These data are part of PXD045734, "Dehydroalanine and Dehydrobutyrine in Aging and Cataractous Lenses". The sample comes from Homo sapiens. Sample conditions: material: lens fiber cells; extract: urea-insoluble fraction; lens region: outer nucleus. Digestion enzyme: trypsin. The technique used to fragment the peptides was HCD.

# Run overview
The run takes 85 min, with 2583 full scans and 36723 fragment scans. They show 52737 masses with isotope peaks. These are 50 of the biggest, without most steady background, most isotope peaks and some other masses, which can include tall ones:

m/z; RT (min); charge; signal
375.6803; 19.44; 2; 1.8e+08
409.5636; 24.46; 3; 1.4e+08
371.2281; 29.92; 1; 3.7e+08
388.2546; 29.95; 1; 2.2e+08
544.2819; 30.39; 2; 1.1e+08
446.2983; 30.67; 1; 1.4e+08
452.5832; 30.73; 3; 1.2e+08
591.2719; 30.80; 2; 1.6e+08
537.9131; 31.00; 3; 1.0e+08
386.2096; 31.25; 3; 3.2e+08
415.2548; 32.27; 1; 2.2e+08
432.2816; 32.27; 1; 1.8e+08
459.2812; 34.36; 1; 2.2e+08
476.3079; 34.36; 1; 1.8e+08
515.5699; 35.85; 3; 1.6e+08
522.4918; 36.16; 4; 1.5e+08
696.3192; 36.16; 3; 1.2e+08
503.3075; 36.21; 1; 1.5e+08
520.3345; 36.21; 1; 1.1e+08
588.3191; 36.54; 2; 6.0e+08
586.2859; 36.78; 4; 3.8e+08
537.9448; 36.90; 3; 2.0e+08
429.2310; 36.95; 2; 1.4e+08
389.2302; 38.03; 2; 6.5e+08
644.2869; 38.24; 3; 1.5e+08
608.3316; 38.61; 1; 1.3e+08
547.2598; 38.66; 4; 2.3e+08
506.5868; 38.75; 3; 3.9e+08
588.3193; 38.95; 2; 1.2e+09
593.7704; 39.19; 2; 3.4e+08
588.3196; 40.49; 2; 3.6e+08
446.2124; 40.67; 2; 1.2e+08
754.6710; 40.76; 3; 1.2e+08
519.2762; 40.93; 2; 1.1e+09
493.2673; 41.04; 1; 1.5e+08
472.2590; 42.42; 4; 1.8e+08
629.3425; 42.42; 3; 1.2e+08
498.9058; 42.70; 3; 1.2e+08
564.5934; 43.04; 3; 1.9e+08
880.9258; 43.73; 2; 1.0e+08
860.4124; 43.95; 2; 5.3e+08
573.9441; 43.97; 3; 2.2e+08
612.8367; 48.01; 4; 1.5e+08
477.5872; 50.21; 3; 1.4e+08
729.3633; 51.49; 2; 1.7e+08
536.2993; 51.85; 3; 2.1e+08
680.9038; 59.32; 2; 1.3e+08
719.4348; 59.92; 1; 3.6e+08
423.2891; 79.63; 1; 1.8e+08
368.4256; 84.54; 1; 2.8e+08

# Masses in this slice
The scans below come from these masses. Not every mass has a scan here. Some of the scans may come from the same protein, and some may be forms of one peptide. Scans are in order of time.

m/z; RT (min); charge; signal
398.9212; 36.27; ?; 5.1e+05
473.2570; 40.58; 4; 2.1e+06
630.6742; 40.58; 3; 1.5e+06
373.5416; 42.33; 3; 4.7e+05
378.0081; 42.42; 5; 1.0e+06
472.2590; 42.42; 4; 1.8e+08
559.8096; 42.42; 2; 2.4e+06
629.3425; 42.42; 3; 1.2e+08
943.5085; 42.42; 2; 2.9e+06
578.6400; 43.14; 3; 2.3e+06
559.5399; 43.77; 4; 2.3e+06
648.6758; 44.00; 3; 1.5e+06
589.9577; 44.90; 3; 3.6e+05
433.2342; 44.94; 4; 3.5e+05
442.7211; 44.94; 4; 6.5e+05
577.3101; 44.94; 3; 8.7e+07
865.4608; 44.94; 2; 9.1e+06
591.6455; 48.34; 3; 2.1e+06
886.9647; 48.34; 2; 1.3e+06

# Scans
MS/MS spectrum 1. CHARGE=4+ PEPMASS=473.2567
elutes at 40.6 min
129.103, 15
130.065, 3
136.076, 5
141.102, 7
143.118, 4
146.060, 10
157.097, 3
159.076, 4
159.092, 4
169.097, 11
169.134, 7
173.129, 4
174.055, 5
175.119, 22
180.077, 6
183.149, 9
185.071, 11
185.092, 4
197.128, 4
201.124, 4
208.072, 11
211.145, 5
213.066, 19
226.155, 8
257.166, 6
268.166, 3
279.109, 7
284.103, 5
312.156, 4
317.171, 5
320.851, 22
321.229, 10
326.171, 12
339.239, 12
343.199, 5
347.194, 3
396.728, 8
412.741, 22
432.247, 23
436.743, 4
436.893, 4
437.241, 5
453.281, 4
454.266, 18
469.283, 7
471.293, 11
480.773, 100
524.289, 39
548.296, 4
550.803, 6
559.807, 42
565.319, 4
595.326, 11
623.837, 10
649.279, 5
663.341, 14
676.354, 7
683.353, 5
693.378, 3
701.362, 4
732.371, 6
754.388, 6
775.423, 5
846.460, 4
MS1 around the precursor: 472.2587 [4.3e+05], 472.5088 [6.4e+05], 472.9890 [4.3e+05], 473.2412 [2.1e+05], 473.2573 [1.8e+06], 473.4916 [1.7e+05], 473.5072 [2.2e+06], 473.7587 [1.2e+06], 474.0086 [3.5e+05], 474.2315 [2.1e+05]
Assigned peaks: 141.102 -> internal-PA-CO, 157.097 -> internal-SP-CO, 159.076 -> internal-AS, 159.092 -> immonium W, 169.097 -> internal-PA, 175.119 -> y1, 183.149 -> internal-PI-CO, 185.092 -> internal-SP, 211.145 -> internal-PI, 226.155 -> b2, 268.166 -> internal-PAV, 320.851 -> y8^3, 321.229 -> b3-H2O, 326.171 -> internal-PID, 339.239 -> b3, 347.194 -> y5^2, 396.728 -> y6^2, 432.247 -> y7^2, 437.241 -> b4-NH3, 454.266 -> b4, 480.773 -> y8^2, 524.289 -> y9^2, 548.296 -> y4-NH3, 550.803 -> y10-H2O^2, 559.807 -> y10^2, 565.319 -> y4, 595.326 -> y11^2, 623.837 -> y12^2, 663.341 -> b13^2, 676.354 -> y5-NH3, 683.353 -> b6-H2O, 693.378 -> y5, 701.362 -> b6, 754.388 -> b7-H2O, 775.423 -> y6-NH3, 846.460 -> y7-NH3
Hits:
1) KPIDW(+3.99)GAASPAVQSFRR - high, 90%

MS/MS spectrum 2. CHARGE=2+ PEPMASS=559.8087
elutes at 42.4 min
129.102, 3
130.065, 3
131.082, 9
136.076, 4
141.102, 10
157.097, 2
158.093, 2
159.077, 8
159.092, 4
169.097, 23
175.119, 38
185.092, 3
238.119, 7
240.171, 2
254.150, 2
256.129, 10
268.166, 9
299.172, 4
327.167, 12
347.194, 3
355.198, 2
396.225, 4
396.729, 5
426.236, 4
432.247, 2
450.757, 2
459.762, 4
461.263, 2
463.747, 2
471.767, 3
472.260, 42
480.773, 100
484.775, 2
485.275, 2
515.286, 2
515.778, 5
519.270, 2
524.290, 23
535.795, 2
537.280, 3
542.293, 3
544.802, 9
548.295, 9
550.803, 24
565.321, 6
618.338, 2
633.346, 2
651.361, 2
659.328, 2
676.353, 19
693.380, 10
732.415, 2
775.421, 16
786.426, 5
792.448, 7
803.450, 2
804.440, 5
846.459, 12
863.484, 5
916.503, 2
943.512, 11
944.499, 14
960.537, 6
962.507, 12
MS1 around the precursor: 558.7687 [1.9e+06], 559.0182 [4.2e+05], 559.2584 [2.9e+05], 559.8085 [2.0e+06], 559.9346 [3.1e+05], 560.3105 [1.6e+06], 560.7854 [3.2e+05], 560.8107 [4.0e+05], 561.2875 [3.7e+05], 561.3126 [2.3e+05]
Compared with scan 1, this peptide measures about 771.39 Da lighter. Shared peaks include that scan's y1, y4, y5, y5^2, y6^2, y7^2, y8^2 and y9^2.
Assigned peaks: 131.082 -> a2, 141.102 -> internal-PA-CO, 157.097 -> internal-SP-CO, 158.093 -> y1-NH3, 159.077 -> b2, 169.097 -> internal-PA, 175.119 -> y1, 185.092 -> internal-SP, 238.119 -> b3-H2O, 256.129 -> b3, 268.166 -> internal-PAV, 299.172 -> a4, 327.167 -> b4, 347.194 -> y5^2, 355.198 -> internal-SPAV, 396.225 -> internal-PAVQ, 396.729 -> y6^2, 426.236 -> b5, 432.247 -> y7^2, 461.263 -> y3-NH3, 463.747 -> b9-H2O^2, 471.767 -> y8-H2O^2, 472.260 -> y8-NH3^2, 480.773 -> y8^2, 515.286 -> y9-H2O^2, 515.778 -> y9-NH3^2, 519.270 -> internal-QSFR, 524.290 -> y9^2, 548.295 -> y4-NH3, 550.803 -> precursor-H2O^2, 565.321 -> y4, 676.353 -> y5-NH3, 693.380 -> y5, 775.421 -> y6-NH3, 792.448 -> y6, 846.459 -> y7-NH3, 863.484 -> y7, 916.503 -> a9, 943.512 -> y8-NH3, 944.499 -> b9, 960.537 -> y8
Hits:
1) ASPAVQSFRR - very high, 99%

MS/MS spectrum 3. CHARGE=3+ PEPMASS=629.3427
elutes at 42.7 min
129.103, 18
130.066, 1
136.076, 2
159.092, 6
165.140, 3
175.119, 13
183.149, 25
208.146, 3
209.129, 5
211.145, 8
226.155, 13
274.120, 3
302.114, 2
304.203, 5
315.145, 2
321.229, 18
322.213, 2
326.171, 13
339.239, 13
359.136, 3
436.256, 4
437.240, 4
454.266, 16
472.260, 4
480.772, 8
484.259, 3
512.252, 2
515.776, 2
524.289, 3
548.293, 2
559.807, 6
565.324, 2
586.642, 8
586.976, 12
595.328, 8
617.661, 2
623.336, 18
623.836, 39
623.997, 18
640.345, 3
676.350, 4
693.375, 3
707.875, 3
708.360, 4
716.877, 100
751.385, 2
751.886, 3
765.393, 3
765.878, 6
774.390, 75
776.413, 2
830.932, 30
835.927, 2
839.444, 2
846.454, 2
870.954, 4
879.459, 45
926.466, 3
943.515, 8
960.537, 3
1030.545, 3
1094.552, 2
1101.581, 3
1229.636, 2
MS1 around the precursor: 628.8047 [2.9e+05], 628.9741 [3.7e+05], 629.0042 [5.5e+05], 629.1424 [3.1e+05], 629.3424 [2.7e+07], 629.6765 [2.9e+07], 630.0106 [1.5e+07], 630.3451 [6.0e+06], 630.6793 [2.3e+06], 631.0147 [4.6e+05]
Relative to scan 1, this peptide measures about 3.99 Da lighter. Shared peaks include that scan's y1, y4, y5, y8^2, y9^2, y10^2, y11^2 and y12^2.
Assigned peaks: 159.092 -> immonium W, 175.119 -> y1, 183.149 -> internal-PI-CO, 208.146 -> b2-H2O, 209.129 -> b2-NH3, 211.145 -> internal-PI, 226.155 -> b2, 274.120 -> internal-DW-CO, 302.114 -> internal-DW, 315.145 -> internal-WGA, 321.229 -> b3-H2O, 322.213 -> b3-NH3, 326.171 -> internal-PID, 339.239 -> b3, 359.136 -> internal-DWG, 436.256 -> b4-H2O, 437.240 -> b4-NH3, 454.266 -> b4, 472.260 -> y8-NH3^2, 480.772 -> y8^2, 512.252 -> internal-PIDW, 515.776 -> y9-NH3^2, 524.289 -> y9^2, 548.293 -> y4-NH3, 559.807 -> y10^2, 565.324 -> y4, 586.642 -> y16^3, 586.976 -> y16^3 13C, 595.328 -> y11^2, 623.336 -> precursor-H2O^3, 623.836 -> y12^2, 640.345 -> b5, 676.350 -> y5-NH3, 693.375 -> y5, 707.875 -> y13-H2O^2, 708.360 -> y13-NH3^2, 716.877 -> y13^2, 751.385 -> b7-NH3, 765.878 -> y14-NH3^2, 774.390 -> y14^2, 830.932 -> y15^2, 839.444 -> b8, 846.454 -> y7-NH3, 879.459 -> y16^2, 926.466 -> b9, 943.515 -> y8-NH3, 960.537 -> y8, 1030.545 -> y9-NH3, 1101.581 -> y10-NH3, 1229.636 -> y12-NH3
Hits:
1) KPIDWGAASPAVQSFRR - very high, 99%

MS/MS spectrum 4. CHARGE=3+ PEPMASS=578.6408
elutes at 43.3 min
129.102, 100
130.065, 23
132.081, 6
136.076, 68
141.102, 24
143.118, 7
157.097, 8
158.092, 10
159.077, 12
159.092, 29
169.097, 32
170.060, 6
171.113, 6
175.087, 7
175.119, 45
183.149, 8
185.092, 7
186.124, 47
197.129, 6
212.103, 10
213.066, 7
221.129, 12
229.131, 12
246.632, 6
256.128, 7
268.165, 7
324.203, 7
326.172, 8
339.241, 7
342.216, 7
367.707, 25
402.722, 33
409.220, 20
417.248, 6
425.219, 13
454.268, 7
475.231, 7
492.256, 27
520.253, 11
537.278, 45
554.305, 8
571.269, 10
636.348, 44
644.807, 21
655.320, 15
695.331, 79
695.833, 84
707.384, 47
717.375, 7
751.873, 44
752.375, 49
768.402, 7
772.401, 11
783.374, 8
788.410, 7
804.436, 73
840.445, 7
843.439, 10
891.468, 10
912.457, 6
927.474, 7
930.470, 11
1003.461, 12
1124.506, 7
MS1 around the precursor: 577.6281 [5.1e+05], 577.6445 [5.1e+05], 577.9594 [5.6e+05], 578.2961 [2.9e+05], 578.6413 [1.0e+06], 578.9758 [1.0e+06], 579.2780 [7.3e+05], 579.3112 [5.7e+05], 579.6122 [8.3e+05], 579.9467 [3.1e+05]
Against scan 1, this peptide measures about 156.10 Da lighter. Recurring here: that scan's b3, b4 and y1. Shifted by that mass, divided by the ion's charge: that scan's y4 to 409.220 (y3 here), y5 to 537.278 (y4 here), y8^2 to 402.722 (y7^2 here).
Assigned peaks: 158.092 -> y1-NH3, 159.092 -> immonium W, 175.119 -> y1, 256.128 -> internal-ASP, 268.165 -> internal-PAV, 326.172 -> internal-PID, 339.241 -> b3, 402.722 -> y7^2, 409.220 -> y3, 454.268 -> b4, 520.253 -> y4-NH3, 537.278 -> y4, 636.348 -> y5, 707.384 -> y6, 772.401 -> b7, 804.436 -> y7, 843.439 -> b8, 891.468 -> y8, 912.457 -> b9-H2O, 930.470 -> b9
Hits:
1) KPIDW(+3.99)GAASPAVQSFR - high, 85%

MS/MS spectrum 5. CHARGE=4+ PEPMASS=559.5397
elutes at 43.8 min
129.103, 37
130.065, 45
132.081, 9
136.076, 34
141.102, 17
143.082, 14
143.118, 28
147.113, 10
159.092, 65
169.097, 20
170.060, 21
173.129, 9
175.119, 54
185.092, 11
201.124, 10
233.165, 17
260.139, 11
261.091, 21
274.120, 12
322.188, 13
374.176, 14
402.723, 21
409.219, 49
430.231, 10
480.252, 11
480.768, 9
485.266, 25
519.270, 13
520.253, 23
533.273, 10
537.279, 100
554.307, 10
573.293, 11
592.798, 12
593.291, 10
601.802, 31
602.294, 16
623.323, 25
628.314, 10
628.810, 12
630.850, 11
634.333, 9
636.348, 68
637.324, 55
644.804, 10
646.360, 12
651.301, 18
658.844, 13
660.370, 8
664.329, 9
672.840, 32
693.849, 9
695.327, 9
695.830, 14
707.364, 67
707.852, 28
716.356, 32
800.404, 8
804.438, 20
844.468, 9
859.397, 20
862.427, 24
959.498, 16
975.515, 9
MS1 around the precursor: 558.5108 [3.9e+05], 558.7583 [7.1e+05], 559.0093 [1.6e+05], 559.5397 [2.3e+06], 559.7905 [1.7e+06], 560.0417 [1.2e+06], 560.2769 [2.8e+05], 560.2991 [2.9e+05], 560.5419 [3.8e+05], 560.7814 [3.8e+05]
Assigned peaks: 136.076 -> immonium Y, 141.102 -> internal-PA-CO, 143.082 -> internal-AA, 159.092 -> immonium W, 169.097 -> internal-PA, 175.119 -> y1, 185.092 -> internal-SP, 260.139 -> y4-H2O^2, 322.188 -> y2, 402.723 -> y7^2, 409.219 -> y3, 480.252 -> b7^2, 519.270 -> y4-H2O, 520.253 -> y4-NH3, 537.279 -> y4, 573.293 -> b8^2, 592.798 -> b9-H2O^2, 593.291 -> b9-NH3^2, 601.802 -> b9^2, 628.314 -> b10-H2O^2, 628.810 -> b10-NH3^2, 634.333 -> b4, 636.348 -> y5, 637.324 -> b10^2, 664.329 -> b11-NH3^2, 672.840 -> b11^2, 716.356 -> b12^2, 800.404 -> b14^2, 804.438 -> y7, 844.468 -> b6, 959.498 -> b7
Hits:
1) EYRK(+57.02)PIDWGAASPAVQSFR - very low, 35%
2) (+57.02)-EYRKPIDWGAASPAVQSFR - very low, 30%
3) E(+57.02)YRKPIDWGAASPAVQSFR - very low, 5%

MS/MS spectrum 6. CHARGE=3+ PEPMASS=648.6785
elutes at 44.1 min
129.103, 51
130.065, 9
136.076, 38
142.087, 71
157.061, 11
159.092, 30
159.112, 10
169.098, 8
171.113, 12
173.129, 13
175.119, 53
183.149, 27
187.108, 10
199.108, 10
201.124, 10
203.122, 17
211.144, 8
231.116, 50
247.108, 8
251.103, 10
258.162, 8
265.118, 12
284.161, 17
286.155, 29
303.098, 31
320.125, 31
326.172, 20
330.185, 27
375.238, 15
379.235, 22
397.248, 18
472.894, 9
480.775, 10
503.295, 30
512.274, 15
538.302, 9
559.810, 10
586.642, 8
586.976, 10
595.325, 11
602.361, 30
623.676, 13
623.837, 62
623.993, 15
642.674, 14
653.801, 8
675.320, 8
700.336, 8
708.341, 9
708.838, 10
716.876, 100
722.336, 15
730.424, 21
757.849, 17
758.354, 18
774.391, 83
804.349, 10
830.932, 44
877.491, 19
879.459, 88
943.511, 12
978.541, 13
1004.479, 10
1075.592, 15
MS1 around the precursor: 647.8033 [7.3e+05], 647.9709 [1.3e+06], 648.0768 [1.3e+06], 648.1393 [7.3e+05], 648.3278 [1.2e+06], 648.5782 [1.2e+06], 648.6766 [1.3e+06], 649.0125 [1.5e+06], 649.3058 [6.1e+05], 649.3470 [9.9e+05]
Compared with scan 3, the neutral mass is about 58.01 Da heavier. Recurring here: scan 3's y10^2, y11^2, y12^2, y13^2, y14^2, y15^2, y16^2 and y16^3. Moved by the same mass: scan 3's b2 to 284.161, b3 to 397.248, b4 to 512.274.
Assigned peaks: 159.092 -> immonium W, 159.112 -> a1, 169.098 -> internal-PA, 171.113 -> internal-AV, 175.119 -> y1, 183.149 -> internal-PI-CO, 211.144 -> internal-PI, 284.161 -> b2, 326.172 -> internal-PID, 379.235 -> b3-H2O, 397.248 -> b3, 480.775 -> y8^2, 512.274 -> b4, 559.810 -> y10^2, 586.642 -> y16^3, 586.976 -> y16^3 13C, 595.325 -> y11^2, 623.837 -> y12^2, 642.674 -> precursor-H2O^3, 716.876 -> y13^2, 774.391 -> y14^2, 830.932 -> y15^2, 879.459 -> y16^2, 943.511 -> y8-NH3
Hits:
1) K(+58.01)PIDWGAASPAVQSFRR - moderate, 75%

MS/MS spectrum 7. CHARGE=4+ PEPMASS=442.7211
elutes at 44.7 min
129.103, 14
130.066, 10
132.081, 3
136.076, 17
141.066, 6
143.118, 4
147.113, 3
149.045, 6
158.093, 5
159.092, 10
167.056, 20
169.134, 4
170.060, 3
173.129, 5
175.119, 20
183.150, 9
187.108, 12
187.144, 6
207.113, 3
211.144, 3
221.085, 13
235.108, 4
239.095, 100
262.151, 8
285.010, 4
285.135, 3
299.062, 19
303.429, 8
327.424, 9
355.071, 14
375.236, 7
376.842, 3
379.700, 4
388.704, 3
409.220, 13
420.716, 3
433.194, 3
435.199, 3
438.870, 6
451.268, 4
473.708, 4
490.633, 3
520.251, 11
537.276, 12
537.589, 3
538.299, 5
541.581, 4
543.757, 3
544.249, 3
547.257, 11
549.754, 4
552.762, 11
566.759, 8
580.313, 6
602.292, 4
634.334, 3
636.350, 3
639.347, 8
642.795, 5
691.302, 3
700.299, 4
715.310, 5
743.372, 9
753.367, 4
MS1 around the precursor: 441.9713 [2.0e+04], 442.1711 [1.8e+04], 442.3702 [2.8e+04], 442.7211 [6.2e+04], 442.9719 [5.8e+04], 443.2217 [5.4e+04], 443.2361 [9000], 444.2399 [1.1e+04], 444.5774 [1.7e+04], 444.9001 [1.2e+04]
Assigned peaks: 158.093 -> y1-NH3, 159.092 -> immonium W, 175.119 -> y1, 409.220 -> y3, 473.708 -> b9-H2O^2, 520.251 -> y4-NH3, 537.276 -> y4, 566.759 -> b11^2, 636.350 -> y5, 715.310 -> y13^2
Hits:
1) KPIDWGAASPAVQSFR with a potassium ion in place of a proton (+37.956 Da) (unlocalised) - low, 40%

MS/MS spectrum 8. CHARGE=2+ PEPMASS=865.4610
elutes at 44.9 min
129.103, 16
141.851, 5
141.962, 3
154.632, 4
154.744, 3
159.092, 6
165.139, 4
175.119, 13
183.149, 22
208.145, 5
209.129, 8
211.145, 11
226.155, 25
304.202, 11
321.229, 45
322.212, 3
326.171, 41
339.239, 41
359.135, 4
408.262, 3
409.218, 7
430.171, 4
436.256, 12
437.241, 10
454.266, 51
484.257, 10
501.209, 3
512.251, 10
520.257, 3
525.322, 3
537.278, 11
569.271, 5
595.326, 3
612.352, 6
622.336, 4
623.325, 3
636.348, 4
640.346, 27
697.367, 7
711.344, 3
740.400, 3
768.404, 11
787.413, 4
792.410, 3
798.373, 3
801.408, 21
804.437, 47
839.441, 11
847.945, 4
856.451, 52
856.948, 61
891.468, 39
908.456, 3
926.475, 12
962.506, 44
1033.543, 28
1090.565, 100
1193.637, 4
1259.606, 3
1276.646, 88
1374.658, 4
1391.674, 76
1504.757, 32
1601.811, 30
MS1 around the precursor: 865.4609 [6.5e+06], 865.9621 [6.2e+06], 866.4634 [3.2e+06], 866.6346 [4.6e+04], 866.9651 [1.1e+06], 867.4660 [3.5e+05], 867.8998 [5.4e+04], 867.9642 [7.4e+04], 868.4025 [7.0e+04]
Relative to scan 4, the neutral mass is about 3.99 Da lighter. Shared peaks include scan 4's b3, b4, y1, y3, y4, y5, y7 and y8. Moved by the same mass: that scan's b7 to 768.404, b8 to 839.441, b9 to 926.475.
Assigned peaks: 159.092 -> immonium W, 175.119 -> y1, 183.149 -> internal-PI-CO, 208.145 -> b2-H2O, 209.129 -> b2-NH3, 211.145 -> internal-PI, 226.155 -> b2, 321.229 -> b3-H2O, 322.212 -> b3-NH3, 326.171 -> internal-PID, 339.239 -> b3, 359.135 -> internal-DWG, 409.218 -> y3, 430.171 -> internal-DWGA, 436.256 -> b4-H2O, 437.241 -> b4-NH3, 454.266 -> b4, 512.251 -> internal-PIDW, 520.257 -> y4-NH3, 537.278 -> y4, 569.271 -> internal-PIDWG, 612.352 -> a5, 622.336 -> b5-H2O, 623.325 -> b5-NH3, 636.348 -> y5, 640.346 -> b5, 697.367 -> b6, 768.404 -> b7, 787.413 -> y7-NH3, 792.410 -> y15-H2O^2, 801.408 -> y15^2, 804.437 -> y7, 839.441 -> b8, 856.451 -> precursor-H2O^2, 856.948 -> precursor-NH3^2, 891.468 -> y8, 908.456 -> b9-H2O, 926.475 -> b9, 962.506 -> y9, 1033.543 -> y10, 1090.565 -> y11, 1193.637 -> b12, 1276.646 -> y12, 1391.674 -> y13, 1504.757 -> y14, 1601.811 -> y15
Hits:
1) KPIDWGAASPAVQSFR - very high, 99%

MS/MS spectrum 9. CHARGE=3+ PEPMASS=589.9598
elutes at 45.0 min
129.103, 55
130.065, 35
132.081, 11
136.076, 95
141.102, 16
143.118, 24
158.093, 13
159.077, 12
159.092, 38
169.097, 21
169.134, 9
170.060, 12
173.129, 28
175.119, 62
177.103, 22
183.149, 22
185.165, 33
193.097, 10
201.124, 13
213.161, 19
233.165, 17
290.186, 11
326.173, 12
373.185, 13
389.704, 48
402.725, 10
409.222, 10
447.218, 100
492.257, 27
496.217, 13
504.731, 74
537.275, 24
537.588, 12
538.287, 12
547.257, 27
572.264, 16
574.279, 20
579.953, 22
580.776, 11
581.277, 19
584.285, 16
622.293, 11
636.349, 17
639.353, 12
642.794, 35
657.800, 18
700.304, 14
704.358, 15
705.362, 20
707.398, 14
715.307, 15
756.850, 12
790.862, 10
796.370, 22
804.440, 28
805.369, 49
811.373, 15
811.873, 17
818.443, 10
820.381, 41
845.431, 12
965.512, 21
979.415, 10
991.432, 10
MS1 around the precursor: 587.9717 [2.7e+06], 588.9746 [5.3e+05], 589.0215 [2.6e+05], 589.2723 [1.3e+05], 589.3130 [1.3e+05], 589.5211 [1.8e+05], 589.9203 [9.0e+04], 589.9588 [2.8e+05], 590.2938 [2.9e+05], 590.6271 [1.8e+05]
Assigned peaks: 158.093 -> y1-NH3, 159.092 -> immonium W, 175.119 -> y1, 402.725 -> y7^2, 409.222 -> y3, 537.275 -> y4, 547.257 -> y15^3, 584.285 -> precursor-NH3^3, 636.349 -> y5, 715.307 -> y13^2, 804.440 -> y7, 811.373 -> y15-H2O^2, 811.873 -> y15-NH3^2, 820.381 -> y15^2
Hits:
1) KPIDWGAASPAVQSFR and a potassium ion in place of a proton (+37.956 Da), position not fixed by the fragments - low, 40%

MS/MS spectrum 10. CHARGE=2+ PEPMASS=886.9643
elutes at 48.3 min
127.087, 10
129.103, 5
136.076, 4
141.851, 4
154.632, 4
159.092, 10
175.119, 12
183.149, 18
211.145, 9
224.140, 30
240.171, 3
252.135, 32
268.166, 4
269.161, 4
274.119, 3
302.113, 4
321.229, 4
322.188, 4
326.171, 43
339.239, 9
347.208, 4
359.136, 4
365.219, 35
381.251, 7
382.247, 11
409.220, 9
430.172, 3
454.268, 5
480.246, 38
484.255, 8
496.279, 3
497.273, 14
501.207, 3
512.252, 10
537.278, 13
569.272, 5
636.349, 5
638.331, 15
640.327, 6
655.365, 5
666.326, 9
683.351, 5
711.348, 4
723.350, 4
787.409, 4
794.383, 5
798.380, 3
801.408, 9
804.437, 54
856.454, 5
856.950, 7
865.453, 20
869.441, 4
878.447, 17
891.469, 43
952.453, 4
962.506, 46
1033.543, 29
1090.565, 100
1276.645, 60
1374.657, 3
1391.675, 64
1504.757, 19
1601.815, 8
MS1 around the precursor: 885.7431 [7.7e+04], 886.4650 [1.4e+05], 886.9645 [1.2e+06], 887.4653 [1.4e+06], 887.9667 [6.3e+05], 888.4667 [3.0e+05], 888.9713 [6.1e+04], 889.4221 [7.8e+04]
Relative to scan 8, this peptide measures about 43.01 Da heavier. Recurring here: that scan's y9, y10, y11, y12, y13, y14, y15 and y15^2. Moved by the same mass: that scan's b2 to 269.161, b3 to 382.247, b4 to 497.273, b5 to 683.351.
Assigned peaks: 159.092 -> immonium W, 175.119 -> y1, 183.149 -> internal-PI-CO, 211.145 -> internal-PI, 252.135 -> b2-NH3, 268.166 -> internal-PAV, 269.161 -> b2, 274.119 -> internal-DW-CO, 302.113 -> internal-DW, 322.188 -> y2, 326.171 -> internal-PID, 359.136 -> internal-DWG, 365.219 -> b3-NH3, 382.247 -> b3, 409.220 -> y3, 430.172 -> internal-DWGA, 480.246 -> b4-NH3, 497.273 -> b4, 512.252 -> internal-PIDW, 537.278 -> y4, 569.272 -> internal-PIDWG, 636.349 -> y5, 666.326 -> b5-NH3, 683.351 -> b5, 723.350 -> b6-NH3, 787.409 -> y7-NH3, 794.383 -> b7-NH3, 801.408 -> y15^2, 804.437 -> y7, 878.447 -> precursor-NH3^2, 891.469 -> y8, 952.453 -> b9-NH3, 962.506 -> y9, 1033.543 -> y10, 1090.565 -> y11, 1276.645 -> y12, 1374.657 -> y13-NH3, 1391.675 -> y13, 1504.757 -> y14, 1601.815 -> y15
Hits:
1) K(+43.01)PIDWGAASPAVQSFR - high, 85%

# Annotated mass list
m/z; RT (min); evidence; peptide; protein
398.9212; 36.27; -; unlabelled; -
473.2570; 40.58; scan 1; KPIDW(+3.99)GAASPAVQSFRR; CRYGS
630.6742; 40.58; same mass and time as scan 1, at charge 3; KPIDW(+3.99)GAASPAVQSFRR; CRYGS
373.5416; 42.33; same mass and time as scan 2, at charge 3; ASPAVQSFRR; CRYGS
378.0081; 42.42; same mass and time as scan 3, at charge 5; KPIDWGAASPAVQSFRR; CRYGS
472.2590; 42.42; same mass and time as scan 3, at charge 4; KPIDWGAASPAVQSFRR; CRYGS
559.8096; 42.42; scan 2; ASPAVQSFRR; CRYGS
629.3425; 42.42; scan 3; KPIDWGAASPAVQSFRR; CRYGS
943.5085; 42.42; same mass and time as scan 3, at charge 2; KPIDWGAASPAVQSFRR; CRYGS
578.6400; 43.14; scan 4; KPIDW(+3.99)GAASPAVQSFR; CRYGS
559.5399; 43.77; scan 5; EYRK(+57.02)PIDWGAASPAVQSFR (only a guess); CRYGS, if the peptide is right
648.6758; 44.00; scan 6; K(+58.01)PIDWGAASPAVQSFRR (uncertain); CRYGS, if the peptide is right
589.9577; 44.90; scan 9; KPIDWGAASPAVQSFR, carrying a potassium ion in place of a proton (+37.956 Da) at an undetermined site (only a guess); CRYGS, if the peptide is right
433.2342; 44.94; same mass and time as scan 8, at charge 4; KPIDWGAASPAVQSFR; CRYGS
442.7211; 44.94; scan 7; KPIDWGAASPAVQSFR + a potassium ion in place of a proton (+37.956 Da) (site open) (only a guess); CRYGS, if the peptide is right
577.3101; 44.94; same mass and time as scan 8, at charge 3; KPIDWGAASPAVQSFR; CRYGS
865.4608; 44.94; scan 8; KPIDWGAASPAVQSFR; CRYGS
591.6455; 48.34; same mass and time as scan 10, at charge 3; K(+43.01)PIDWGAASPAVQSFR; CRYGS
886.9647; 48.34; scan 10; K(+43.01)PIDWGAASPAVQSFR; CRYGS

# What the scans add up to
- Scans 1, 2, 3, 4, 8 and 10: 3 peptides of Gamma-crystallin S (CRYGS, P22914). These scans cover residues 159-175 of its 178 residues. Scans 5, 6, 7 and 9 may belong here too.